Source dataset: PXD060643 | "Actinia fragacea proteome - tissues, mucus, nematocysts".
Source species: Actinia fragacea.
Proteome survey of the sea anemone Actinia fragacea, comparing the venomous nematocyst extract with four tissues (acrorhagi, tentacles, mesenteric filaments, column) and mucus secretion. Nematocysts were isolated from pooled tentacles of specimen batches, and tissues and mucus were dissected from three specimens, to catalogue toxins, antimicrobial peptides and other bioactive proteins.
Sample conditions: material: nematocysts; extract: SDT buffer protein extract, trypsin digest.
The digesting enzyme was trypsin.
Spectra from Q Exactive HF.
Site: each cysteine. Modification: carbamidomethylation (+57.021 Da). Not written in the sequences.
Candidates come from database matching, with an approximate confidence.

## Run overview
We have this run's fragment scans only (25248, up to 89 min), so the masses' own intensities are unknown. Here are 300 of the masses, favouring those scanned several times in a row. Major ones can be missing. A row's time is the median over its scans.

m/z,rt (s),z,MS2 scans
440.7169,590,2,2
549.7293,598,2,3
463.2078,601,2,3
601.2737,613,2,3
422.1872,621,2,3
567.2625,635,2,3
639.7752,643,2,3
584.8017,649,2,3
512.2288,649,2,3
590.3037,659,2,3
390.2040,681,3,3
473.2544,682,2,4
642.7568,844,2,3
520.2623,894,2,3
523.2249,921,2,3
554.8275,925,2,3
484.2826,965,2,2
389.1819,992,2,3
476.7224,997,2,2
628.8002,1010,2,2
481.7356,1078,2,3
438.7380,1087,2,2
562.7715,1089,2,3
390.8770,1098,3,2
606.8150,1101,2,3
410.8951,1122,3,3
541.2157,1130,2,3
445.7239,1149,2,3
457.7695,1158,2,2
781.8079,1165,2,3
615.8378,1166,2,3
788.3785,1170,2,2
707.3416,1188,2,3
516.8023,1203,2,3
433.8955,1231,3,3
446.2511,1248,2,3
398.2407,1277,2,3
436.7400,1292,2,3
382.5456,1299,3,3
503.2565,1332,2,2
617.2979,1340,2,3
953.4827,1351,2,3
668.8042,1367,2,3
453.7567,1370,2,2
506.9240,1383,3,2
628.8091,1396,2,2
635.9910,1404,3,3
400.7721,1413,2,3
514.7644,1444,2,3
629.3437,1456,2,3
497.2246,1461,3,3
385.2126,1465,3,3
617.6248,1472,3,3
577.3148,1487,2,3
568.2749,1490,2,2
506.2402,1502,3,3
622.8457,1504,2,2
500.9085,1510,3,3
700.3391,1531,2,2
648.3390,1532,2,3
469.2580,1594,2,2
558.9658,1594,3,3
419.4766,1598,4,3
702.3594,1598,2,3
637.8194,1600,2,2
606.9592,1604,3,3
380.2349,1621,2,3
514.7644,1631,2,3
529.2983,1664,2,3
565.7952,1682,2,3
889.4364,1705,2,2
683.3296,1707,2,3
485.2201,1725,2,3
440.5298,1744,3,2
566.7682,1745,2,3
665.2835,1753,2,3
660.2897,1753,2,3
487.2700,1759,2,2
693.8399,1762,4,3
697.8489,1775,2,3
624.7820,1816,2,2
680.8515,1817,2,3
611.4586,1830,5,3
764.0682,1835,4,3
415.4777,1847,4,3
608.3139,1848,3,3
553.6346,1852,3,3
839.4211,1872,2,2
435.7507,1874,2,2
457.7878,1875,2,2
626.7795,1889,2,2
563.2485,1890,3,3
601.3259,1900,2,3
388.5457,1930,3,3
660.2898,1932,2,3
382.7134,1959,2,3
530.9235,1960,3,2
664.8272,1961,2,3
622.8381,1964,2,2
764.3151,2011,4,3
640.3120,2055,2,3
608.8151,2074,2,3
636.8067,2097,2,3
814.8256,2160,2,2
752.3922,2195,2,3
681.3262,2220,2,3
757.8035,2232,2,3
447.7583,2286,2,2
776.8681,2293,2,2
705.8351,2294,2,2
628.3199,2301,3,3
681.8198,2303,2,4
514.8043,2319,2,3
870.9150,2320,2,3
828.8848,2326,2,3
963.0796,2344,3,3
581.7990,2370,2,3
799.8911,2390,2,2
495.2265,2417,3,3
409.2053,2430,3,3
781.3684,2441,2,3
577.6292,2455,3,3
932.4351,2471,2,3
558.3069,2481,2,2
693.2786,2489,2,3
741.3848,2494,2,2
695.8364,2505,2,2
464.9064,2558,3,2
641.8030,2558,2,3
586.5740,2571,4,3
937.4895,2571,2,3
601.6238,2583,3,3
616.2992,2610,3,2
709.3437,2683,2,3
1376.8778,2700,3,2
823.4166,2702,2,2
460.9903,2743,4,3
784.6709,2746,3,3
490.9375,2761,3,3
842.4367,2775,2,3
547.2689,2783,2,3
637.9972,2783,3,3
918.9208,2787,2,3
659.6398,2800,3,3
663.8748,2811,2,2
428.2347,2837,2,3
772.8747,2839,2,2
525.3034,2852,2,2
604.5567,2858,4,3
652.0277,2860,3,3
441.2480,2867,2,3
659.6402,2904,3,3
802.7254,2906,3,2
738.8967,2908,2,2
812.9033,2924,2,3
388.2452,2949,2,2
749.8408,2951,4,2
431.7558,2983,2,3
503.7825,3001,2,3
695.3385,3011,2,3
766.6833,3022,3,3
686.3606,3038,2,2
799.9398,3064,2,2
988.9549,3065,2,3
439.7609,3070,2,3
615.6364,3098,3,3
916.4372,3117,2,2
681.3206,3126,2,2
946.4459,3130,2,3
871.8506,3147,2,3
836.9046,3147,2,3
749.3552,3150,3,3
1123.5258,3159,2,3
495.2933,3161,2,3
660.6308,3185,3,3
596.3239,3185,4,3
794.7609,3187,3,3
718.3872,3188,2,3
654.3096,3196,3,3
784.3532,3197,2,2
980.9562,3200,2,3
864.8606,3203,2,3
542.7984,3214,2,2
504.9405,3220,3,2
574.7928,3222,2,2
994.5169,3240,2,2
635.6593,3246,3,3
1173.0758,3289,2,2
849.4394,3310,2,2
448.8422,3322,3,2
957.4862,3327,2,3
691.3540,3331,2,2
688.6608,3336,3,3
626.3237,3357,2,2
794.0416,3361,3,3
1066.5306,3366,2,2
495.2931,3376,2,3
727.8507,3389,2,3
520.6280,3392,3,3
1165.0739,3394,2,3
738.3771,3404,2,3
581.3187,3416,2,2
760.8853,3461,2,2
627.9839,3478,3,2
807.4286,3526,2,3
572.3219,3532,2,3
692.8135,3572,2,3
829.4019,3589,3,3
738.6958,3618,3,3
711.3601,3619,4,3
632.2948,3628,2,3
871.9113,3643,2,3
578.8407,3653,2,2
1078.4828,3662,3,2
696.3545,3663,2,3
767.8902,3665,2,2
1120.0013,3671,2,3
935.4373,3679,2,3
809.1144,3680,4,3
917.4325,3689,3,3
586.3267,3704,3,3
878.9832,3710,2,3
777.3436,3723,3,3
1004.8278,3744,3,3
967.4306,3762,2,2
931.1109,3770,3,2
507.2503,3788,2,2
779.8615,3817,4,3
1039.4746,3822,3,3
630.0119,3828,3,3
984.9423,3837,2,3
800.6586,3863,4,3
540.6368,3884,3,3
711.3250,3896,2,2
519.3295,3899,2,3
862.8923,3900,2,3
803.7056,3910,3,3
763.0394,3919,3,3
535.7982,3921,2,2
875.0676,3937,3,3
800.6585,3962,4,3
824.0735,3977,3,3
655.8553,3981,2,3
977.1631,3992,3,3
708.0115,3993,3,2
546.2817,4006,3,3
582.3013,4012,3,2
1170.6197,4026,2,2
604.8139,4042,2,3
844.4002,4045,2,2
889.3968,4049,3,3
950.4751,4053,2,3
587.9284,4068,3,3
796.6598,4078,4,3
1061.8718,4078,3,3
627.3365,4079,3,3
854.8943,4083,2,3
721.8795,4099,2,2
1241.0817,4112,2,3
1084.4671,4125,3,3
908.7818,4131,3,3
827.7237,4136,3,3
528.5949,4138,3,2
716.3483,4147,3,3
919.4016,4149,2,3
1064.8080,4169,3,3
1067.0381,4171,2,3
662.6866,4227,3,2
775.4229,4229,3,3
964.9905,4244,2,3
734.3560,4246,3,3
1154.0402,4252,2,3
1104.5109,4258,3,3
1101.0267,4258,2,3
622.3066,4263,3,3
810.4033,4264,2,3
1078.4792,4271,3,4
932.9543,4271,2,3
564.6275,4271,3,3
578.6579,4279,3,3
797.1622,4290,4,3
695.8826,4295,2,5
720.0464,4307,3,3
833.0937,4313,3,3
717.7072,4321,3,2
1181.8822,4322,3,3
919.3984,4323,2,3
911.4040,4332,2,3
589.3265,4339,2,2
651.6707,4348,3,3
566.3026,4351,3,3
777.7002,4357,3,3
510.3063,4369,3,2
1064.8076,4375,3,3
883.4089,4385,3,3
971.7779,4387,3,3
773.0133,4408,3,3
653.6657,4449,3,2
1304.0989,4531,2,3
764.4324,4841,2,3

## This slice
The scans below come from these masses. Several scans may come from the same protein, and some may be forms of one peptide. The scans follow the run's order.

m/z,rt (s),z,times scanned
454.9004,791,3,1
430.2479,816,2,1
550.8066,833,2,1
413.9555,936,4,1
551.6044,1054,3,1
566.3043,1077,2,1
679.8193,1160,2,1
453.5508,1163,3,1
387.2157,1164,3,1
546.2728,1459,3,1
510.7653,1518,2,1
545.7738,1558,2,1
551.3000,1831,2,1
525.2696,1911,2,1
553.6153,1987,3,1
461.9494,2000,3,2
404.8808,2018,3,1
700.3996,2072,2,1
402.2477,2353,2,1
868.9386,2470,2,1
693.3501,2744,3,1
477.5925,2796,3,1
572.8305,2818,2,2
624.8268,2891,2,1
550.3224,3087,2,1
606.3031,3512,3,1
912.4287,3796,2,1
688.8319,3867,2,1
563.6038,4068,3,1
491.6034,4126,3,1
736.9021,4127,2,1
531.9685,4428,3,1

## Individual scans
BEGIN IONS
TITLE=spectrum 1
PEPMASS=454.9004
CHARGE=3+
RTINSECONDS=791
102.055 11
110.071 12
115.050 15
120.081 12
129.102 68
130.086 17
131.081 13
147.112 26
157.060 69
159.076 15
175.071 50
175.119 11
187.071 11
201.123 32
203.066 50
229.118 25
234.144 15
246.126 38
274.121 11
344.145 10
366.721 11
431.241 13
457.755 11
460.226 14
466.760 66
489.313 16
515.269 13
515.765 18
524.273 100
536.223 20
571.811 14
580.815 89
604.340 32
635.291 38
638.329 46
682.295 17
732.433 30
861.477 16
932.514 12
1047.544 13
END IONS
Peak labels: 147.112 = y(1) +K | 234.144 = y(2) +S | 489.313 = y(4) +RV | 604.340 = y(5) +D | 732.433 = y(6) +K | 366.721 = y(6)++ | 861.477 = y(7) +E | 431.241 = y(7)++ | 932.514 = y(8) +A | 466.760 = y(8)++ | 1047.544 = y(9) +D | 524.273 = y(9)++ | 580.815 = y(10)++ +L | 638.329 = y(11)++ +D | 203.066 = b(2) +SD | 129.102 = y(1)-H2O | 130.086 = y(1)-NH3 | 457.755 = y(8)-H2O++ | 515.269 = y(9)-H2O++ | 515.765 = y(9)-NH3++ | 571.811 = y(10)-H2O++ | 175.071 = a(2) | 159.076 = int(DA-CO) | 187.071 = int(DA) | 201.123 = int(DL-CO) | 229.118 = int(DL) | 344.145 = int(DLD) | 102.055 = Imm-E
Rank 1: SDLDAEKDRVSK
Match confidence: 99%
From: Major antigen-like (LOC116302485, A0A6P8ILG1, Actinia tenebrosa)

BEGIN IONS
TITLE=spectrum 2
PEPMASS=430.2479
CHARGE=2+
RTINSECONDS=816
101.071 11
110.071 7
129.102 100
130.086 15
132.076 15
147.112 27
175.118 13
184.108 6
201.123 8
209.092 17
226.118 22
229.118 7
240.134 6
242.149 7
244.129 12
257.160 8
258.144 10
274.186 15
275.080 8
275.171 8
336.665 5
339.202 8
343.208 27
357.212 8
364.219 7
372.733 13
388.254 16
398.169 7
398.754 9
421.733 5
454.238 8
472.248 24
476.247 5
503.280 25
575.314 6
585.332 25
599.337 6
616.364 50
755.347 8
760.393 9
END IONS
Peak labels: 147.112 = y(1) +K | 275.171 = y(2) +Q | 388.254 = y(3) +L | 503.280 = y(4) +D | 616.364 = y(5) +L | 372.733 = y(6)++ +K | 244.129 = b(2) +DK | 357.212 = b(3) +L | 129.102 = y(1)-H2O | 130.086 = y(1)-NH3 | 257.160 = y(2)-H2O | 258.144 = y(2)-NH3 | 599.337 = y(5)-NH3 | 364.219 = y(6)-NH3++ | 226.118 = b(2)-H2O | 339.202 = b(3)-H2O | 421.733 = precursor-NH3++ | 201.123 = int(LD-CO) | 229.118 = int(LD) | 242.149 = int(LQ) | 101.071 = Imm-Q
Rank 1: DKLDLQK
Match confidence: 99%
From: Major antigen-like (LOC116302485, A0A6P8ILG1, Actinia tenebrosa)

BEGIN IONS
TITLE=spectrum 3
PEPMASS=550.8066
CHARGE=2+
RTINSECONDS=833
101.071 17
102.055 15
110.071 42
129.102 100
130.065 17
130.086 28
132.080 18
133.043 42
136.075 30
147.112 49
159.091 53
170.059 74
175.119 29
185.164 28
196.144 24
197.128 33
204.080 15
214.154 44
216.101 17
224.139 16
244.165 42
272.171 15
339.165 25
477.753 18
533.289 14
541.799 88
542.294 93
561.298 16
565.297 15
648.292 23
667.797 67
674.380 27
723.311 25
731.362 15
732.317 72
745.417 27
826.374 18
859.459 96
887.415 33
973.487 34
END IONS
Peak labels: 147.112 = y(1) +K | 561.298 = y(4) +REE | 674.380 = y(5) +L | 745.417 = y(6) +A | 859.459 = y(7) +N | 477.753 = b(8)++ | 129.102 = y(1)-H2O | 130.086 = y(1)-NH3 | 224.139 = b(2)-H2O | 339.165 = b(3)-NH3 | 101.071 = a(1) | 214.154 = a(2) | 541.799 = precursor-H2O++ | 542.294 = precursor-NH3++ | 102.055 = Imm-E
Rank 1: QLNALREEK
Match confidence: 99%
From: Major antigen-like (LOC116302485, A0A6P8ILG1, Actinia tenebrosa)

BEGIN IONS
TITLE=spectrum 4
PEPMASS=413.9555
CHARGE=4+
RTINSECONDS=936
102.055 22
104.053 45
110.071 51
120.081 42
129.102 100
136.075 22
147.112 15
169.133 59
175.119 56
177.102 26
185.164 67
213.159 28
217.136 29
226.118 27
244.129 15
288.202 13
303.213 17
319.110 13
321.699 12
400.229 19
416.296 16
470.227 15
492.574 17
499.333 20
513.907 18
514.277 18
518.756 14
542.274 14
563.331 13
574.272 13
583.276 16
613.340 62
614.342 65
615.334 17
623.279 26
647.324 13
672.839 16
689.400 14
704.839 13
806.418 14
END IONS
Peak labels: 175.119 = y(1) +R | 303.213 = y(2) +K | 416.296 = y(3) +L | 563.331 = y(4) +M[Oxidation] | 806.418 = y(6) +NE | 518.756 = y(8)++ +TE | 583.276 = y(9)++ +E | 647.324 = y(10)++ +K | 704.839 = y(11)++ +D | 470.227 = y(11)+++ | 513.907 = y(12)+++ +M | 499.333 = y(4)-CH4SO | 574.272 = y(9)-H2O++ | 672.839 = y(11)-CH4SO++ | 217.136 = a(2) | 102.055 = Imm-E | 104.053 = Imm-M
Rank 1: LMDKETENEM[Oxidation]LKR
Match confidence: 99%
From: Major antigen-like (LOC116302485, A0A6P8ILG1, Actinia tenebrosa)

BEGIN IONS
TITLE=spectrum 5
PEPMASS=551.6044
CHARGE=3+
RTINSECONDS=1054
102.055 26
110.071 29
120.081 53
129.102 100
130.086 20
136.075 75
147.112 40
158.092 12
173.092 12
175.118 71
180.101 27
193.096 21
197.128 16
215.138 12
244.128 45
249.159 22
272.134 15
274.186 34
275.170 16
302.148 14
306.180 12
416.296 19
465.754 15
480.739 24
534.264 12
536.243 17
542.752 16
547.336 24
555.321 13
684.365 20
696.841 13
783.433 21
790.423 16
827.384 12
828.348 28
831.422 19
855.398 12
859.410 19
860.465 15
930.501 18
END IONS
Peak labels: 175.118 = y(1) +R | 416.296 = y(3) +LK | 547.336 = y(4) +M | 790.423 = y(6) +NE | 696.841 = y(11)++ | 158.092 = y(1)-NH3 | 197.128 = b(2)-CH4SO | 102.055 = Imm-E
Rank 1: LM[Oxidation]DKETENEMLKR
Match confidence: 90%
From: Major antigen-like (LOC116302485, A0A6P8ILG1, Actinia tenebrosa)

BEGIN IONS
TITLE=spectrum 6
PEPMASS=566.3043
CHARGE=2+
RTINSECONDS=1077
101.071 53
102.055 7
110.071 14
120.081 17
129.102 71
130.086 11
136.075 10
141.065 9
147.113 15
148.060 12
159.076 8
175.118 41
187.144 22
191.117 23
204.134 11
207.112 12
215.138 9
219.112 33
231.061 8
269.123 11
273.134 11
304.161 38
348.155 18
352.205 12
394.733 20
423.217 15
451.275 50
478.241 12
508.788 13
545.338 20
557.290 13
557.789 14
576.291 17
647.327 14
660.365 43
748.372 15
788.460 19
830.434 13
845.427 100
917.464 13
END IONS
Peak labels: 175.118 = y(1) +R | 304.161 = y(2) +E | 545.338 = y(4) +KL | 660.365 = y(5) +D | 788.460 = y(6) +K | 394.733 = y(6)++ | 451.275 = y(7)++ +L | 508.788 = y(8)++ +D | 231.061 = b(2) +DD | 557.789 = precursor-NH3++ | 102.055 = Imm-E
Rank 1: DDLKDKLER
Match confidence: 99%
From: Major antigen-like (LOC116302485, A0A6P8ILG1, Actinia tenebrosa)

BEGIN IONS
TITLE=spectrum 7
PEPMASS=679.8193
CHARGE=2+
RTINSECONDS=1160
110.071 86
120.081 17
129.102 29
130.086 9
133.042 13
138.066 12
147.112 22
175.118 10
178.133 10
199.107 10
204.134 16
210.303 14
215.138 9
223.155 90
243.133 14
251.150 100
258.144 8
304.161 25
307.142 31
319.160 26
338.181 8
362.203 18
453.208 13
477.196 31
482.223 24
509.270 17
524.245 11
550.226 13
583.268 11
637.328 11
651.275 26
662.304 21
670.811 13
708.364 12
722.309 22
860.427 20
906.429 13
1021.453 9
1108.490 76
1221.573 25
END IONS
Peak labels: 147.112 = y(1) +K | 307.142 = y(2) +C | 550.226 = y(4) +NE | 651.275 = y(5) +T | 722.309 = y(6) +A | 906.429 = y(8) +AL | 1021.453 = y(9) +D | 1108.490 = y(10) +S | 1221.573 = y(11) +L | 251.150 = b(2) +HL | 338.181 = b(3) +S | 453.208 = b(4) +D | 524.245 = b(5) +A | 637.328 = b(6) +L | 708.364 = b(7) +A | 129.102 = y(1)-H2O | 130.086 = y(1)-NH3 | 223.155 = a(2) | 670.811 = precursor-H2O++ | 110.071 = Imm-H | 133.042 = Imm-C(cam)
Rank 1: HLSDALATNECK
Match confidence: 99%
From: NLR family CARD domain-containing protein 3-like isoform X1 (LOC116303904, A0A6P8IT14, Actinia tenebrosa)

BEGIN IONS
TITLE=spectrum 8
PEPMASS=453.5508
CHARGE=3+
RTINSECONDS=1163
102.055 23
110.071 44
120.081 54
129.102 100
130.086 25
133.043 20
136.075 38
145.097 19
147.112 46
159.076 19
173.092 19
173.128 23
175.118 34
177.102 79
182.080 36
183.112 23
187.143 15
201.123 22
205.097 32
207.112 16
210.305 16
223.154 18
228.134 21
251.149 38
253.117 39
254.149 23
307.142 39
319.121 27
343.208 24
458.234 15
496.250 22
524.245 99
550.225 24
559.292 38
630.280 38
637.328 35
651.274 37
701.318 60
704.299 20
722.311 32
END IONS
Same neutral mass as scan 7, in a different charge state and at about the same time. The peaks in common include scan 7's b(2), b(5), b(6), y(1), y(2), y(4), y(5) and y(6).
Peak labels: 147.112 = y(1) +K | 307.142 = y(2) +C | 550.225 = y(4) +NE | 651.274 = y(5) +T | 722.311 = y(6) +A | 251.149 = b(2) +HL | 524.245 = b(5) +SDA | 637.328 = b(6) +L | 129.102 = y(1)-H2O | 130.086 = y(1)-NH3 | 704.299 = y(6)-H2O | 223.154 = a(2) | 496.250 = a(5) | 102.055 = Imm-E | 110.071 = Imm-H | 133.043 = Imm-C(cam)
Rank 1: HLSDALATNECK
Match confidence: 99%
From: NLR family CARD domain-containing protein 3-like isoform X1 (LOC116303904, A0A6P8IT14, Actinia tenebrosa)

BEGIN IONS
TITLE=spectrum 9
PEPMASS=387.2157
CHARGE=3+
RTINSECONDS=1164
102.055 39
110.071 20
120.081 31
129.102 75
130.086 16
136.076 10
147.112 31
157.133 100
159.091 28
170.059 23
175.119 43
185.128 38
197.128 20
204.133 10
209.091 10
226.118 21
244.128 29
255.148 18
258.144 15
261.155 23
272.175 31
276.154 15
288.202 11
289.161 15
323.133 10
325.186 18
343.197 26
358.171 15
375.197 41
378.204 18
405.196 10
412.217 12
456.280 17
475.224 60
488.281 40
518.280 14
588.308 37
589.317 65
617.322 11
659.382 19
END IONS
Peak labels: 147.112 = y(1) +K | 261.155 = y(2) +N | 375.197 = y(3) +N | 488.281 = y(4) +L | 617.322 = y(5) +E | 244.128 = b(2) +DK | 343.197 = b(3) +V | 456.280 = b(4) +I | 129.102 = y(1)-H2O | 130.086 = y(1)-NH3 | 358.171 = y(3)-NH3 | 226.118 = b(2)-H2O | 325.186 = b(3)-H2O | 102.055 = Imm-E
Rank 1: DKVISELNNK
Match confidence: 99%
From: Major antigen-like (LOC116302485, A0A6P8ILG1, Actinia tenebrosa)

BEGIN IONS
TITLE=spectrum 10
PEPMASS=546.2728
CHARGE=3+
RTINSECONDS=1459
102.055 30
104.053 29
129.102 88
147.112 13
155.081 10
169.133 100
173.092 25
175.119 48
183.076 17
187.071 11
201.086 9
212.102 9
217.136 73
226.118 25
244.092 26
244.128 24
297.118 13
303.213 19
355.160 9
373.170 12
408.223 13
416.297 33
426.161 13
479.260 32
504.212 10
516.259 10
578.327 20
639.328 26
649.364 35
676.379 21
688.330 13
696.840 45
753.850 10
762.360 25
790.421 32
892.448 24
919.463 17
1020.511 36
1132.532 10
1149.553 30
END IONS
Compared with scan 5, the neutral mass is about 15.99 Da lighter. Recurring here: that scan's y(1), y(3), y(6) and y(11)++.
Peak labels: 175.119 = y(1) +R | 303.213 = y(2) +K | 416.297 = y(3) +L | 676.379 = y(5) +EM | 790.421 = y(6) +N | 919.463 = y(7) +E | 1020.511 = y(8) +T | 1149.553 = y(9) +E | 639.328 = y(10)++ +K | 696.840 = y(11)++ +D | 762.360 = y(12)++ +M | 1132.532 = y(9)-NH3 | 688.330 = y(11)-NH3++ | 753.850 = y(12)-NH3++ | 217.136 = a(2) | 244.092 = int(EN) | 244.128 = int(DK) | 355.160 = int(DKE-H2O) | 373.170 = int(DKE) | 504.212 = int(MDKE) | 102.055 = Imm-E | 104.053 = Imm-M
Rank 1: LMDKETENEMLKR
Match confidence: 99%
From: Major antigen-like (LOC116302485, A0A6P8ILG1, Actinia tenebrosa)
Likely co-fragmented peptide: EAGGEAVANFK [z=2] - 147.112 = y(1) | 201.086 = b(2) | 408.223 = y(3) | 479.260 = y(4) | 578.327 = y(5) | 649.364 = y(6) | 892.448 = y(9)

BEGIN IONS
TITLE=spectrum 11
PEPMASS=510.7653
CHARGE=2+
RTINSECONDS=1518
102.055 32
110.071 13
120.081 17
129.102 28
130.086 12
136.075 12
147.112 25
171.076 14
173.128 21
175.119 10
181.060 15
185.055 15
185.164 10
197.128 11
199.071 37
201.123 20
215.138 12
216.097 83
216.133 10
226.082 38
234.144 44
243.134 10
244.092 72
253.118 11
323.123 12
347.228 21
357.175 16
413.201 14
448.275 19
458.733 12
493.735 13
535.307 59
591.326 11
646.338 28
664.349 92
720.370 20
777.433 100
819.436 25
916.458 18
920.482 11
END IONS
Peak labels: 147.112 = y(1) +K | 234.144 = y(2) +S | 347.228 = y(3) +L | 448.275 = y(4) +T | 535.307 = y(5) +S | 664.349 = y(6) +E | 777.433 = y(7) +L | 244.092 = b(2) +NE | 357.175 = b(3) +L | 129.102 = y(1)-H2O | 130.086 = y(1)-NH3 | 216.133 = y(2)-H2O | 646.338 = y(6)-H2O | 226.082 = b(2)-H2O | 216.097 = a(2) | 173.128 = int(LS-CO) | 197.128 = int(TL-H2O) | 201.123 = int(LS) | 215.138 = int(TL) | 243.134 = int(EL) | 102.055 = Imm-E
Rank 1: NELESTLSK
Match confidence: 99%
From: Major antigen-like (LOC116302485, A0A6P8ILG1, Actinia tenebrosa)

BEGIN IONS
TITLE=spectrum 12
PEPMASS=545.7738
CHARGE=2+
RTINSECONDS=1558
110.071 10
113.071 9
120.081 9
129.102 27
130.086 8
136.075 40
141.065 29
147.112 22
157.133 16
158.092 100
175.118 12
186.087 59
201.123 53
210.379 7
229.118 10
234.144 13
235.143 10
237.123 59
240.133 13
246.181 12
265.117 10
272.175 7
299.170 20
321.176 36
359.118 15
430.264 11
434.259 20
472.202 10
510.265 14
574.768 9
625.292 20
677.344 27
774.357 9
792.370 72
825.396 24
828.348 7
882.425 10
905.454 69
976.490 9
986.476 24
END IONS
Peak labels: 147.112 = y(1) +K | 234.144 = y(2) +S | 321.176 = y(3) +S | 434.259 = y(4) +L | 677.344 = y(6) +NE | 792.370 = y(7) +D | 905.454 = y(8) +L | 976.490 = y(9) +A | 186.087 = b(2) +NA | 299.170 = b(3) +L | 129.102 = y(1)-H2O | 130.086 = y(1)-NH3 | 774.357 = y(7)-H2O | 158.092 = a(2) | 201.123 = int(LS) | 229.118 = int(LD) | 359.118 = int(DNE) | 472.202 = int(LDNE)
Rank 1: NALDNELSSK
Match confidence: 99%
From: Major antigen-like (LOC116302485, A0A6P8ILG1, Actinia tenebrosa)

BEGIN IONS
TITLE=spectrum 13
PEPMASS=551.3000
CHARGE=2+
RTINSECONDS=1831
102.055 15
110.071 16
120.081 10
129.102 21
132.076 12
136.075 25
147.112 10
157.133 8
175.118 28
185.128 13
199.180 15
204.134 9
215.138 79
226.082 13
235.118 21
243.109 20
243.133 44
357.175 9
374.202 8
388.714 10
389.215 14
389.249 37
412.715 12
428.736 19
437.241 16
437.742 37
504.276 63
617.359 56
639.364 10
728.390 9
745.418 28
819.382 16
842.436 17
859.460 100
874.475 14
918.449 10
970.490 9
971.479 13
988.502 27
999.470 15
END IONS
Peak labels: 175.118 = y(1) +R | 389.249 = y(3) +TL | 504.276 = y(4) +D | 617.359 = y(5) +I | 745.418 = y(6) +Q | 859.460 = y(7) +N | 988.502 = y(8) +E | 243.133 = b(2) +LE | 357.175 = b(3) +N | 728.390 = y(6)-NH3 | 842.436 = y(7)-NH3 | 970.490 = y(8)-H2O | 971.479 = y(8)-NH3 | 215.138 = a(2) | 243.109 = int(NQ) | 102.055 = Imm-E
Rank 1: LENQIDTLR
Match confidence: 99%
From: Major antigen-like (LOC116302485, A0A6P8ILG1, Actinia tenebrosa)

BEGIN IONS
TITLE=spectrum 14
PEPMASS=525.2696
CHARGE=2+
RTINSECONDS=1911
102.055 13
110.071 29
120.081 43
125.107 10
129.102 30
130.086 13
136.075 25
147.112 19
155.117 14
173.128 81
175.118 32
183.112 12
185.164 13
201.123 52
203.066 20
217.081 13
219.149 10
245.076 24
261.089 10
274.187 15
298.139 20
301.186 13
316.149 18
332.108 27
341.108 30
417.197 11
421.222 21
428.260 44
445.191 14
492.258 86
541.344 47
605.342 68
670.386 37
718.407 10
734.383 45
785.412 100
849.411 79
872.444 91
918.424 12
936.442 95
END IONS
Peak labels: 175.118 = y(1) +R | 274.187 = y(2) +V | 421.222 = y(3) +M[Oxidation] | 492.258 = y(4) +A | 605.342 = y(5) +L | 734.383 = y(6) +E | 849.411 = y(7) +D | 936.442 = y(8) +S | 201.123 = b(2) +LS | 316.149 = b(3) +D | 445.191 = b(4) +E | 428.260 = y(4)-CH4SO | 541.344 = y(5)-CH4SO | 670.386 = y(6)-CH4SO | 785.412 = y(7)-CH4SO | 872.444 = y(8)-CH4SO | 918.424 = y(8)-H2O | 183.112 = b(2)-H2O | 298.139 = b(3)-H2O | 173.128 = a(2) | 417.197 = a(4) | 203.066 = int(SD) | 217.081 = int(DE-CO) | 245.076 = int(DE) | 332.108 = int(SDE) | 102.055 = Imm-E
Rank 1: LSDELAM[Oxidation]VR
Match confidence: 99%
From: Major antigen-like (LOC116302485, A0A6P8ILG1, Actinia tenebrosa)

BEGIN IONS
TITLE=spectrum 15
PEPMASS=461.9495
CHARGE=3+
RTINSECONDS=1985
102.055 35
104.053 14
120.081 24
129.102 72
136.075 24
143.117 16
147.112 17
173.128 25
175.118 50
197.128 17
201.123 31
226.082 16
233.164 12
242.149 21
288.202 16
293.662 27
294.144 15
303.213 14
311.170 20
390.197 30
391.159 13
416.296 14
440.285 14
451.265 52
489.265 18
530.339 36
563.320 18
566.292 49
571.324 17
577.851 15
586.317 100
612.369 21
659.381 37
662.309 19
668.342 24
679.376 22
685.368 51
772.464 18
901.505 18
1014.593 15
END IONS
Peak labels: 175.118 = y(1) +R | 303.213 = y(2) +K | 416.296 = y(3) +L | 530.339 = y(4) +N | 659.381 = y(5) +E | 772.464 = y(6) +I | 901.505 = y(7) +E | 1014.593 = y(8) +L | 612.369 = b(5) | 563.320 = y(9)-NH3++ | 233.164 = b(4)-H2O++ | 102.055 = Imm-E
Rank 1: KLQLEIENLKR
Match confidence: 99%
From: Major antigen-like (LOC116302485, A0A6P8ILG1, Actinia tenebrosa)

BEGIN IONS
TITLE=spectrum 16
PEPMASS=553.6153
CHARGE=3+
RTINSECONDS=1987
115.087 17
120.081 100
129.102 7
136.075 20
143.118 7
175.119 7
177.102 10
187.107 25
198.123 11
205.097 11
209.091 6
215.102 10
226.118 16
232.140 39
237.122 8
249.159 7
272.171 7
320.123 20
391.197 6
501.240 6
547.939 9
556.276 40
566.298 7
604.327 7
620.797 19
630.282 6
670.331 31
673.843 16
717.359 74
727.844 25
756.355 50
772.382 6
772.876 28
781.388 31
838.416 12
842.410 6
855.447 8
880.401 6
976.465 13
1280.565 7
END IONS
Peak labels: 175.119 = y(1) +R | 232.140 = y(2) +G | 501.240 = y(5) +GPD | 630.282 = y(6) +E | 556.276 = y(10)++ | 205.097 = b(2) +FG | 320.123 = b(3) +D | 177.102 = a(2) | 120.081 = Imm-F
Rank 1: FGDVKPIRDEGPDGR as its M+1 isotope
Match confidence: 90%

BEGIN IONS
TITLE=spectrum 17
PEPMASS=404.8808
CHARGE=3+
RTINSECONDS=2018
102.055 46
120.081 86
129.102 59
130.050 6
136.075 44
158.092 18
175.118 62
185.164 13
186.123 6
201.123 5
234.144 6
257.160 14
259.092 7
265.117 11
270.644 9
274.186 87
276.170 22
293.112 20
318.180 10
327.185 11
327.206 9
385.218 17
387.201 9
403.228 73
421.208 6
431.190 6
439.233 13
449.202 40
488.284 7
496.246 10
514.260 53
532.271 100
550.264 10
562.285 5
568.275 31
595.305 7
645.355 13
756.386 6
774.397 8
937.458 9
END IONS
Peak labels: 175.118 = y(1) +R | 274.186 = y(2) +V | 403.228 = y(3) +E | 532.271 = y(4) +E | 645.355 = y(5) +I | 774.397 = y(6) +E | 937.458 = y(7) +Y | 276.170 = b(2) +FK | 439.233 = b(3) +Y | 568.275 = b(4) +E | 158.092 = y(1)-NH3 | 257.160 = y(2)-NH3 | 385.218 = y(3)-H2O | 514.260 = y(4)-H2O | 756.386 = y(6)-H2O | 550.264 = b(4)-H2O | 259.092 = int(EE) | 265.117 = int(YE-CO) | 293.112 = int(YE) | 421.208 = int(KYE) | 102.055 = Imm-E | 120.081 = Imm-F | 136.075 = Imm-Y
Rank 1: FKYEIEEVR
Match confidence: 99%
From: Major antigen-like (LOC116302485, A0A6P8ILG1, Actinia tenebrosa)

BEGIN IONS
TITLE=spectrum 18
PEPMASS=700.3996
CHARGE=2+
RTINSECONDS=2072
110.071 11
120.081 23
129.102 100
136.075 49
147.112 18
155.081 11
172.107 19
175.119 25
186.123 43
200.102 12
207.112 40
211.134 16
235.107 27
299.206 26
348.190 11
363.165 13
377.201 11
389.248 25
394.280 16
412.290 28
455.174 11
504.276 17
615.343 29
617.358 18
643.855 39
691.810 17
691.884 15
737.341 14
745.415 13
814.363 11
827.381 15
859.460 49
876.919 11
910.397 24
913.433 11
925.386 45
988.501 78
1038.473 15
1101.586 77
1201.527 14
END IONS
Relative to scan 13, the neutral mass is about 298.20 Da heavier. Shared peaks include scan 13's y(1), y(3), y(4), y(5), y(6), y(7) and y(8).
Peak labels: 175.119 = y(1) +R | 389.248 = y(3) +TL | 504.276 = y(4) +D | 617.358 = y(5) +I | 745.415 = y(6) +Q | 859.460 = y(7) +N | 988.501 = y(8) +E | 1101.586 = y(9) +L | 615.343 = y(10)++ +K | 643.855 = y(11)++ +G | 299.206 = b(3) +IGK | 412.290 = b(4) +L | 394.280 = b(4)-H2O | 691.884 = precursor-NH3++ | 186.123 = int(GK)
Rank 1: IGKLENQIDTLR
Match confidence: 99%
From: Major antigen-like (LOC116302485, A0A6P8ILG1, Actinia tenebrosa)

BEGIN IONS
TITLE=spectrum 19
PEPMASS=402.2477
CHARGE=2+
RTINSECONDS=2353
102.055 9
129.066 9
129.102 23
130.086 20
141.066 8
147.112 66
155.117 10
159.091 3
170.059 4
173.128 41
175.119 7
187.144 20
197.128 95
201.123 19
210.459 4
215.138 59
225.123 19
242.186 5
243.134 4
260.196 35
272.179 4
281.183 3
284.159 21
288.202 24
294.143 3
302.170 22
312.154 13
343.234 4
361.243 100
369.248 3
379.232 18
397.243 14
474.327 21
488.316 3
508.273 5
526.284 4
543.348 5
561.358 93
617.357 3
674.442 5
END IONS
Peak labels: 147.112 = y(1) +K | 260.196 = y(2) +L | 361.243 = y(3) +T | 474.327 = y(4) +I | 561.358 = y(5) +S | 281.183 = y(5)++ | 674.442 = y(6) +L | 243.134 = b(2) +EL | 129.102 = y(1)-H2O | 130.086 = y(1)-NH3 | 242.186 = y(2)-H2O | 343.234 = y(3)-H2O | 543.348 = y(5)-H2O | 272.179 = y(5)-H2O++ | 225.123 = b(2)-H2O | 312.154 = b(3)-H2O | 526.284 = b(5)-H2O | 102.055 = a(1) | 215.138 = a(2) | 302.170 = a(3) | 173.128 = int(LS-CO) | 201.123 = int(LS)
Rank 1: ELSITLK
Match confidence: 90%
Next best: ELSLTLK [5%]
From: Major antigen-like (LOC116302485, A0A6P8ILG1, Actinia tenebrosa)

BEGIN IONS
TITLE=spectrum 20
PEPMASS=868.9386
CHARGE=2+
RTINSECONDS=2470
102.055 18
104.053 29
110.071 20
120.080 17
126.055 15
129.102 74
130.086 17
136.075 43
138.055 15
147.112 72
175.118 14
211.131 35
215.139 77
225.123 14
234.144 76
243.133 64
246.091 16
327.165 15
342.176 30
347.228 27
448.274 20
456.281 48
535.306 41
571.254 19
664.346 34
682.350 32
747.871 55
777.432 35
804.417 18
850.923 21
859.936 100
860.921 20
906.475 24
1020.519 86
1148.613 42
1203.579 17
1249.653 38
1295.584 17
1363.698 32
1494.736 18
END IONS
Against scan 11, this peptide measures about 716.35 Da heavier. Shared peaks include that scan's y(1), y(2), y(3), y(4), y(5), y(6) and y(7).
Peak labels: 147.112 = y(1) +K | 234.144 = y(2) +S | 347.228 = y(3) +L | 448.274 = y(4) +T | 535.306 = y(5) +S | 664.346 = y(6) +E | 777.432 = y(7) +L | 906.475 = y(8) +E | 1020.519 = y(9) +N | 1148.613 = y(10) +K | 1249.653 = y(11) +T | 1363.698 = y(12) +N | 682.350 = y(12)++ | 1494.736 = y(13) +M | 747.871 = y(13)++ | 804.417 = y(14)++ +L | 243.133 = b(2) +EL | 129.102 = y(1)-H2O | 130.086 = y(1)-NH3 | 225.123 = b(2)-H2O | 571.254 = b(5)-H2O | 102.055 = a(1) | 215.139 = a(2) | 859.936 = precursor-H2O++ | 246.091 = int(MN) | 104.053 = Imm-M
Rank 1: ELMNTKNELESTLSK
Match confidence: 99%
From: Major antigen-like (LOC116302485, A0A6P8ILG1, Actinia tenebrosa)

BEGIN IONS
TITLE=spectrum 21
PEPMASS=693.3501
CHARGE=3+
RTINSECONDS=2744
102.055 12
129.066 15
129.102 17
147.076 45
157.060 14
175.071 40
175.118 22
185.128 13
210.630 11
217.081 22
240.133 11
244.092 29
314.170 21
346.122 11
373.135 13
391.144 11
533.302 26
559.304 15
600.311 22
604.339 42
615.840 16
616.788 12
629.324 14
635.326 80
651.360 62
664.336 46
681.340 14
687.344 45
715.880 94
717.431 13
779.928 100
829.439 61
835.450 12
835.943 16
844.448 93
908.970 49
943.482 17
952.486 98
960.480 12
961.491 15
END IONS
Peak labels: 175.118 = y(1) +R | 533.302 = y(5) | 604.339 = y(6) +A | 961.491 = y(9) +DEI | 559.304 = y(10)++ +R | 615.840 = y(11)++ +L | 651.360 = y(12)++ +A | 715.880 = y(13)++ +E | 779.928 = y(14)++ +K | 844.448 = y(15)++ +E | 908.970 = y(16)++ +E | 952.486 = y(17)++ +S | 635.326 = y(17)+++ | 664.336 = y(18)+++ +S | 175.071 = b(2) +SS | 391.144 = b(4) +SE | 616.788 = b(11)++ | 829.439 = y(8)-NH3 | 943.482 = y(9)-H2O | 835.450 = y(15)-H2O++ | 835.943 = y(15)-NH3++ | 157.060 = b(2)-H2O | 244.092 = b(3)-H2O | 373.135 = b(4)-H2O | 147.076 = a(2) | 687.344 = precursor-H2O+++ | 185.128 = int(AL) | 217.081 = int(SE) | 314.170 = int(EAL) | 346.122 = int(SEE) | 102.055 = Imm-E
Rank 1: SSSEEKEALRDEIASLSAR
Match confidence: 99%
From: Major antigen-like (LOC116302485, A0A6P8ILG1, Actinia tenebrosa)

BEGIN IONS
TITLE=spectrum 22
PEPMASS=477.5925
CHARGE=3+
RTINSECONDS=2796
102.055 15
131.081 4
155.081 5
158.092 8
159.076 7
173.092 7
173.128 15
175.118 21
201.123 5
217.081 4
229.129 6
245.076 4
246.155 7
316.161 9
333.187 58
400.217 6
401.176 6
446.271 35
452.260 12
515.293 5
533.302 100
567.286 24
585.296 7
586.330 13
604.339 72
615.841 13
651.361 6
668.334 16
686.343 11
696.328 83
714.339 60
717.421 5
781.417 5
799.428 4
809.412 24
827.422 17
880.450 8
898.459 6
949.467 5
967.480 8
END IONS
Against scan 21, this peptide measures about 647.27 Da lighter. Recurring here: scan 21's y(1), y(5), y(6), y(11)++ and y(12)++.
Peak labels: 175.118 = y(1) +R | 246.155 = y(2) +A | 333.187 = y(3) +S | 446.271 = y(4) +L | 533.302 = y(5) +S | 604.339 = y(6) +A | 717.421 = y(7) +I | 615.841 = y(11)++ | 651.361 = y(12)++ +A | 585.296 = b(5) | 714.339 = b(6) +E | 827.422 = b(7) +I | 898.459 = b(8) +A | 158.092 = y(1)-NH3 | 229.129 = y(2)-NH3 | 316.161 = y(3)-NH3 | 515.293 = y(5)-H2O | 586.330 = y(6)-H2O | 452.260 = b(4)-H2O | 567.286 = b(5)-H2O | 696.328 = b(6)-H2O | 809.412 = b(7)-H2O | 880.450 = b(8)-H2O | 967.480 = b(9)-H2O | 102.055 = a(1) | 173.092 = a(2) | 686.343 = a(6) | 799.428 = a(7) | 131.081 = int(AS-CO) | 159.076 = int(AS) | 173.128 = int(SL-CO) | 201.123 = int(SL) | 217.081 = int(DE-CO) | 245.076 = int(DE) | 401.176 = int(RDE)
Rank 1: EALRDEIASLSAR
Match confidence: 99%
From: Major antigen-like (LOC116302485, A0A6P8ILG1, Actinia tenebrosa)

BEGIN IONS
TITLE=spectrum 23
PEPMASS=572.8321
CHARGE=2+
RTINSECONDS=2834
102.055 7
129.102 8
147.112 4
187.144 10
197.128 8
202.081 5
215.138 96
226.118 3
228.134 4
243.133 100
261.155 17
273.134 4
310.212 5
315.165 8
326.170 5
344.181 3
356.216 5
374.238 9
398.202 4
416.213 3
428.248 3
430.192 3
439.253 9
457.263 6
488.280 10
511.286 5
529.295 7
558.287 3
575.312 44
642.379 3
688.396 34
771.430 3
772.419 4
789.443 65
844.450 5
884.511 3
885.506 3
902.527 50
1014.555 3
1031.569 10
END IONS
Peak labels: 147.112 = y(1) +K | 261.155 = y(2) +N | 374.238 = y(3) +L | 488.280 = y(4) +N | 575.312 = y(5) +S | 688.396 = y(6) +I | 789.443 = y(7) +T | 902.527 = y(8) +I | 1031.569 = y(9) +E | 243.133 = b(2) +LE | 356.216 = b(3) +I | 457.263 = b(4) +T | 884.511 = b(8) | 129.102 = y(1)-H2O | 558.287 = y(5)-NH3 | 772.419 = y(7)-NH3 | 885.506 = y(8)-NH3 | 439.253 = b(4)-H2O | 215.138 = a(2) | 202.081 = int(SN) | 228.134 = int(NL) | 315.165 = int(ISN) | 326.170 = int(EIT-H2O) | 344.181 = int(EIT) | 416.213 = int(TISN) | 428.248 = int(ISNL) | 102.055 = Imm-E
Rank 1: LEITISNLNK
Match confidence: 99%
From: Major antigen-like (LOC116302485, A0A6P8ILG1, Actinia tenebrosa)

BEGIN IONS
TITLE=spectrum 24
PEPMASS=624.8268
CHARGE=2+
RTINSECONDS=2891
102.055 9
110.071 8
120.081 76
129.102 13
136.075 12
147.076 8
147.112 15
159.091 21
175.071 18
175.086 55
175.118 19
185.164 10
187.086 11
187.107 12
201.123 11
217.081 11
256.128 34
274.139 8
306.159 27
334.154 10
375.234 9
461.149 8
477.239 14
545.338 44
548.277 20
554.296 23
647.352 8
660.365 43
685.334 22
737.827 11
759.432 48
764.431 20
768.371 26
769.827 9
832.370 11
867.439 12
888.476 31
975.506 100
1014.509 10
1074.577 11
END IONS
Peak labels: 175.118 = y(1) +R | 375.234 = y(3) +LS | 545.338 = y(5) +GL | 660.365 = y(6) +D | 759.432 = y(7) +V | 888.476 = y(8) +E | 975.506 = y(9) +S | 1074.577 = y(10) +V | 175.071 = b(2) +SS | 274.139 = b(3) +V | 256.128 = b(3)-H2O | 147.076 = a(2) | 187.107 = int(SV) | 201.123 = int(LS) | 217.081 = int(SE) | 102.055 = Imm-E
Rank 1: SSVSEVDGLLSR
Match confidence: 99%
From: Major antigen-like (LOC116302485, A0A6P8ILG1, Actinia tenebrosa)

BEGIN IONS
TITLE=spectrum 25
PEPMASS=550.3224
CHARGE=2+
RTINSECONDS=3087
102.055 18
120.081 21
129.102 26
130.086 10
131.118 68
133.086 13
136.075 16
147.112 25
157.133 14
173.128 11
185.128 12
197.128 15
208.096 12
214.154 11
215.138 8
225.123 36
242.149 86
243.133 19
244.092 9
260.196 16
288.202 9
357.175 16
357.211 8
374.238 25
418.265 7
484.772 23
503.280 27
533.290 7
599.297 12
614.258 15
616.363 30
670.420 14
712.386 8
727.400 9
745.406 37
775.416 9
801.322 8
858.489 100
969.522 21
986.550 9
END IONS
Peak labels: 147.112 = y(1) +K | 260.196 = y(2) +L | 374.238 = y(3) +N | 503.280 = y(4) +E | 616.363 = y(5) +I | 745.406 = y(6) +E | 858.489 = y(7) +L | 986.550 = y(8) +Q | 242.149 = b(2) +LQ | 129.102 = y(1)-H2O | 130.086 = y(1)-NH3 | 357.211 = y(3)-NH3 | 727.400 = y(6)-H2O | 969.522 = y(8)-NH3 | 484.772 = y(8)-H2O++ | 225.123 = b(2)-NH3 | 214.154 = a(2) | 215.138 = int(LE-CO) | 243.133 = int(LE) | 244.092 = int(EN) | 357.175 = int(IEN) | 102.055 = Imm-E
Rank 1: LQLEIENLK
Match confidence: 99%
From: Major antigen-like (LOC116302485, A0A6P8ILG1, Actinia tenebrosa)

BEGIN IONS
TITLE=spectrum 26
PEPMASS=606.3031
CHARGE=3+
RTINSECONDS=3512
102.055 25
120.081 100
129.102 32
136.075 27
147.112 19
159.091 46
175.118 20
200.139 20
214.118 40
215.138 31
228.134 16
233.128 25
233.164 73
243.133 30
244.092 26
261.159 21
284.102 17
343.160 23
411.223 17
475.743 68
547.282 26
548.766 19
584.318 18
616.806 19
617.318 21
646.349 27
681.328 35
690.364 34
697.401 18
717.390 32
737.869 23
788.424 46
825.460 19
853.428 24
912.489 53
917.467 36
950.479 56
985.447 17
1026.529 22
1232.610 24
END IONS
Peak labels: 147.112 = y(1) +K | 547.282 = y(4) +EDR | 646.349 = y(5) +V | 717.390 = y(6) +A | 788.424 = y(7) +A | 917.467 = y(8) +E | 1232.610 = y(11) +SDL | 616.806 = y(11)++ | 681.328 = y(12)++ +E | 737.869 = y(13)++ +L | 214.118 = b(2) +VN | 343.160 = b(3) +E | 129.102 = y(1)-H2O | 102.055 = Imm-E
Rank 1: VNELESDLEAAVEDRK
Match confidence: 99%
From: Major antigen-like (LOC116302485, A0A6P8ILG1, Actinia tenebrosa)

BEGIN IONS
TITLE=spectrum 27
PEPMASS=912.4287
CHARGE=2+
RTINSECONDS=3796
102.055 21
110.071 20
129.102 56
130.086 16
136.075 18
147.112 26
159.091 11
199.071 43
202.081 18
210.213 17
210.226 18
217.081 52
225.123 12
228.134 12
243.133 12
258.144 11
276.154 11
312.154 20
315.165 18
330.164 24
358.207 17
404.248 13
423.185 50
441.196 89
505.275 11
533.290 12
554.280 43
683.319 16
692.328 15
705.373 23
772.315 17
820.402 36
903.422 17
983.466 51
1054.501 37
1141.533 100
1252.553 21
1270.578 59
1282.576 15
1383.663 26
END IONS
Peak labels: 147.112 = y(1) +K | 276.154 = y(2) +E | 404.248 = y(3) +K | 533.290 = y(4) +E | 705.373 = y(6) +TA | 820.402 = y(7) +D | 983.466 = y(8) +Y | 1054.501 = y(9) +A | 1141.533 = y(10) +S | 1270.578 = y(11) +E | 1383.663 = y(12) +L | 692.328 = y(12)++ | 225.123 = b(2) +[Gln->pyro-Glu]-QI | 312.154 = b(3) +S | 441.196 = b(4) +E | 554.280 = b(5) +L | 683.319 = b(6) +E | 129.102 = y(1)-H2O | 130.086 = y(1)-NH3 | 258.144 = y(2)-H2O | 1252.553 = y(11)-H2O | 423.185 = b(4)-H2O | 903.422 = precursor-H2O++ | 199.071 = int(SE-H2O) | 217.081 = int(SE) | 243.133 = int(EL) | 330.164 = int(ISE) | 102.055 = Imm-E | 136.075 = Imm-Y
Rank 1: [Gln->pyro-Glu]-QISELESAYDTAEKEK
Match confidence: 99%
From: Major antigen-like (LOC116302485, A0A6P8ILG1, Actinia tenebrosa)

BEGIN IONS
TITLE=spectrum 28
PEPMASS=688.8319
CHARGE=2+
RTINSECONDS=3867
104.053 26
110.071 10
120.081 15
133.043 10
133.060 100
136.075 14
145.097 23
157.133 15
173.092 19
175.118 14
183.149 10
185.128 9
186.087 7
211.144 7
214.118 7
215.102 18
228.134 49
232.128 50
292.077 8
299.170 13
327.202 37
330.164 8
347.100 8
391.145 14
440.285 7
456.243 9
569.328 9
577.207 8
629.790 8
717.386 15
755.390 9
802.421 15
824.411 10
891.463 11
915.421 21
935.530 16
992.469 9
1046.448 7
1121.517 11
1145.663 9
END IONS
Peak labels: 133.060 = y(1) +N | 232.128 = y(2) +V | 228.134 = b(2) +IN | 327.202 = b(3) +V | 440.285 = b(4) +L | 569.328 = b(5) +E | 755.390 = b(7) +GE | 915.421 = b(8) +C | 214.118 = y(2)-H2O | 215.102 = y(2)-NH3 | 292.077 = int(CM) | 347.100 = int(GEC) | 391.145 = int(CMV) | 456.243 = int(NVLE) | 104.053 = Imm-M | 133.043 = Imm-C(cam)
Rank 1: INVLEGECMVVN
Match confidence: 99%
From: Major antigen-like (LOC116302485, A0A6P8ILG1, Actinia tenebrosa)

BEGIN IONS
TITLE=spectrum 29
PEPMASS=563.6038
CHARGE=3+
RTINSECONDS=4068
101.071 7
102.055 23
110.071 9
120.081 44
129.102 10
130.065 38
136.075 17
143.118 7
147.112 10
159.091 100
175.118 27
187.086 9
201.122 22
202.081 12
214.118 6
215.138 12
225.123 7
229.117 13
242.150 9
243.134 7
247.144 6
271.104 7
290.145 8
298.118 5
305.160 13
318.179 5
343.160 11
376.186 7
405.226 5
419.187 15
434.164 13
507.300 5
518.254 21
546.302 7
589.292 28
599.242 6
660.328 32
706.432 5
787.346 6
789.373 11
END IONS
Against scan 26, the neutral mass is about 128.10 Da lighter. Shared peaks include scan 26's b(2) and b(3). Shifted by that mass: that scan's y(4) to 419.187 (y(3) here), y(5) to 518.254 (y(4) here), y(6) to 589.292 (y(5) here), y(7) to 660.328 (y(6) here), y(8) to 789.373 (y(7) here).
Peak labels: 175.118 = y(1) +R | 290.145 = y(2) +D | 419.187 = y(3) +E | 518.254 = y(4) +V | 589.292 = y(5) +A | 660.328 = y(6) +A | 789.373 = y(7) +E | 214.118 = b(2) +VN | 343.160 = b(3) +E | 787.346 = b(7) | 242.150 = int(AAV) | 102.055 = Imm-E
Rank 1: VNELESDLEAAVEDR
Match confidence: 99%
From: Major antigen-like (LOC116302485, A0A6P8ILG1, Actinia tenebrosa)

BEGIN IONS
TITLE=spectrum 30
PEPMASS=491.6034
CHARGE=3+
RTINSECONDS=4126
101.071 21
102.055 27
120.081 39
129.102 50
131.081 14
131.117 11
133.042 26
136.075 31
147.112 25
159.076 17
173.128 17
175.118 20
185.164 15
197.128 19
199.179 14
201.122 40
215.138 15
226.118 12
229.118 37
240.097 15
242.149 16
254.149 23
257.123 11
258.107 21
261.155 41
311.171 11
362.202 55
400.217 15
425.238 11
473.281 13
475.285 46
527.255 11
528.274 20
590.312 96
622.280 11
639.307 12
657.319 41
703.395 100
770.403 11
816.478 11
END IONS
Peak labels: 147.112 = y(1) +K | 261.155 = y(2) +N | 131.081 = y(2)++ | 362.202 = y(3) +T | 475.285 = y(4) +L | 590.312 = y(5) +D | 703.395 = y(6) +L | 816.478 = y(7) +I | 159.076 = b(2) +AS | 400.217 = b(4) +LQ | 528.274 = b(5) +Q | 657.319 = b(6) +E | 770.403 = b(7) +I | 129.102 = y(1)-H2O | 254.149 = b(3)-H2O | 639.307 = b(6)-H2O | 173.128 = int(SL-CO) | 197.128 = int(LT-H2O) | 201.122 = int(SL) | 215.138 = int(LT) | 229.118 = int(LD) | 240.097 = int(QE-H2O) | 242.149 = int(LQ) | 257.123 = int(QQ) | 258.107 = int(QE) | 101.071 = Imm-Q | 102.055 = Imm-E
Rank 1: ASLQQEILDLTNK
Match confidence: 99%
From: Major antigen-like (LOC116302485, A0A6P8ILG1, Actinia tenebrosa)

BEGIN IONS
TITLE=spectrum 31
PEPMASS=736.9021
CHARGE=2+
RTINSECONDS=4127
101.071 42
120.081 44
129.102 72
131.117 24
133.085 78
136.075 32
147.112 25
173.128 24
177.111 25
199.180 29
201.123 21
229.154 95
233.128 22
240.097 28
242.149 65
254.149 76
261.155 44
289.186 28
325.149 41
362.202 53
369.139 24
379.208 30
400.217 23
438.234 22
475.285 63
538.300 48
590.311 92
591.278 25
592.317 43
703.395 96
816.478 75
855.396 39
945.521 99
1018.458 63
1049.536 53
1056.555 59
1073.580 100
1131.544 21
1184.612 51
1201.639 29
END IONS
Same neutral mass as scan 30, at another charge and at about the same time. The peaks in common include scan 30's b(4), y(1), y(2), y(3), y(4), y(5), y(6) and y(7).
Peak labels: 147.112 = y(1) +K | 261.155 = y(2) +N | 362.202 = y(3) +T | 475.285 = y(4) +L | 590.311 = y(5) +D | 703.395 = y(6) +L | 816.478 = y(7) +I | 945.521 = y(8) +E | 1073.580 = y(9) +Q | 1201.639 = y(10) +Q | 400.217 = b(4) | 129.102 = y(1)-H2O | 1056.555 = y(9)-NH3 | 1184.612 = y(10)-NH3 | 592.317 = y(10)-H2O++ | 254.149 = b(3)-H2O | 173.128 = int(SL-CO) | 201.123 = int(SL) | 242.149 = int(LQ) | 101.071 = Imm-Q
Rank 1: ASLQQEILDLTNK
Match confidence: 99%
From: Major antigen-like (LOC116302485, A0A6P8ILG1, Actinia tenebrosa)

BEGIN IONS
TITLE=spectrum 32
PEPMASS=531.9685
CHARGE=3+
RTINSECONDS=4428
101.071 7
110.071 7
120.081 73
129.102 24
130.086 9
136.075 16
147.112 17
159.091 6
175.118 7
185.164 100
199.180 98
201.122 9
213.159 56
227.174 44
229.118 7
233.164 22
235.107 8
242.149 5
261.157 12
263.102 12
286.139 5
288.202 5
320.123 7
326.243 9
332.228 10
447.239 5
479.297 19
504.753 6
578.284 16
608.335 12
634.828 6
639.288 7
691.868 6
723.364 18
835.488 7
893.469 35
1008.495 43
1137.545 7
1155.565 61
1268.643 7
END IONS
Peak labels: 147.112 = y(1) +K | 332.228 = y(3) +GK | 479.297 = y(4) +F | 608.335 = y(5) +E | 723.364 = y(6) +D | 893.469 = y(8) +GL | 447.239 = y(8)++ | 1008.495 = y(9) +D | 504.753 = y(9)++ | 1155.565 = y(10) +F | 578.284 = y(10)++ | 1268.643 = y(11) +I | 634.828 = y(11)++ | 213.159 = b(2) +VL | 326.243 = b(3) +L | 129.102 = y(1)-H2O | 130.086 = y(1)-NH3 | 1137.545 = y(10)-H2O | 185.164 = a(2) | 199.180 = int(LL-CO) | 201.122 = int(LD-CO) | 227.174 = int(LL) | 229.118 = int(LD) | 233.164 = int(IF-CO) | 235.107 = int(FD-CO) | 261.157 = int(IF) | 263.102 = int(FD) | 286.139 = int(DGL) | 320.123 = int(FDG) | 120.081 = Imm-F
Rank 1: VLLIFDGLDEFGKK
Match confidence: 99%
From: NLR family CARD domain-containing protein 3-like isoform X1 (LOC116303904, A0A6P8IT14, Actinia tenebrosa)

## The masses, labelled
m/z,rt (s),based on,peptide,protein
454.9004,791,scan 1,SDLDAEKDRVSK,Major antigen-like (A0A6P8ILG1)
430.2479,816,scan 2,DKLDLQK,Major antigen-like (A0A6P8ILG1)
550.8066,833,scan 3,QLNALREEK,Major antigen-like (A0A6P8ILG1)
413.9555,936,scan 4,LMDKETENEM[Oxidation]LKR,Major antigen-like (A0A6P8ILG1)
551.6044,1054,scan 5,LM[Oxidation]DKETENEMLKR,Major antigen-like (A0A6P8ILG1)
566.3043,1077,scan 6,DDLKDKLER,Major antigen-like (A0A6P8ILG1)
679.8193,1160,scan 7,HLSDALATNECK,NLR family CARD domain-containing protein 3-like isoform X1 (A0A6P8IT14)
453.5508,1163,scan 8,HLSDALATNECK,NLR family CARD domain-containing protein 3-like isoform X1 (A0A6P8IT14)
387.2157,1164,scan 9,DKVISELNNK,Major antigen-like (A0A6P8ILG1)
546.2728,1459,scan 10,LMDKETENEMLKR,Major antigen-like (A0A6P8ILG1)
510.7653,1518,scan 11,NELESTLSK,Major antigen-like (A0A6P8ILG1)
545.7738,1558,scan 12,NALDNELSSK,Major antigen-like (A0A6P8ILG1)
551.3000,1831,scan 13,LENQIDTLR,Major antigen-like (A0A6P8ILG1)
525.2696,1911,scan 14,LSDELAM[Oxidation]VR,Major antigen-like (A0A6P8ILG1)
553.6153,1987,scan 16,FGDVKPIRDEGPDGR as its M+1 isotope,-
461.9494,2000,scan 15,KLQLEIENLKR,Major antigen-like (A0A6P8ILG1)
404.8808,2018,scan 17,FKYEIEEVR,Major antigen-like (A0A6P8ILG1)
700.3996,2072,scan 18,IGKLENQIDTLR,Major antigen-like (A0A6P8ILG1)
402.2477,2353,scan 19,ELSITLK,Major antigen-like (A0A6P8ILG1)
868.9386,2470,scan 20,ELMNTKNELESTLSK,Major antigen-like (A0A6P8ILG1)
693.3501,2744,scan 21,SSSEEKEALRDEIASLSAR,Major antigen-like (A0A6P8ILG1)
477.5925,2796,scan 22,EALRDEIASLSAR,Major antigen-like (A0A6P8ILG1)
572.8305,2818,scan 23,LEITISNLNK,Major antigen-like (A0A6P8ILG1)
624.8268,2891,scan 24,SSVSEVDGLLSR,Major antigen-like (A0A6P8ILG1)
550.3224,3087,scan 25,LQLEIENLK,Major antigen-like (A0A6P8ILG1)
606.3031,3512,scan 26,VNELESDLEAAVEDRK,Major antigen-like (A0A6P8ILG1)
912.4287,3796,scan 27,[Gln->pyro-Glu]-QISELESAYDTAEKEK,Major antigen-like (A0A6P8ILG1)
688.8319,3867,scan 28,INVLEGECMVVN,Major antigen-like (A0A6P8ILG1)
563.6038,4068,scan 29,VNELESDLEAAVEDR,Major antigen-like (A0A6P8ILG1)
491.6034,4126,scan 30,ASLQQEILDLTNK,Major antigen-like (A0A6P8ILG1)
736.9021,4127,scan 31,ASLQQEILDLTNK,Major antigen-like (A0A6P8ILG1)
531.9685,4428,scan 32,VLLIFDGLDEFGKK,NLR family CARD domain-containing protein 3-like isoform X1 (A0A6P8IT14)

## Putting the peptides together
- Scans 1, 2, 3, 4, 5, 6, 9, 10, 11, 12, 13, 14, 15, 17, 18, 19, 20, 21, 22, 23, 24, 25, 26, 27, 28, 29, 30 and 31: 25 peptides of Major antigen-like (LOC116302485, A0A6P8ILG1, Actinia tenebrosa). These scans cover residues 72-80, 89-99, 118-126, 129-141, 156-162, 206-224, 265-273, 382-388, 441-452, 535-546, 655-670, 810-821, 922-937, 950-961, 1010-1019, 1077-1086, 1173-1187, 1205-1214, 1413-1425 and 1481-1489 of its 2835 residues.
- Scans 7, 8 and 32: 2 peptides of NLR family CARD domain-containing protein 3-like isoform X1 (LOC116303904, A0A6P8IT14, Actinia tenebrosa). These scans cover residues 426-439 and 880-891 of its 1218 residues.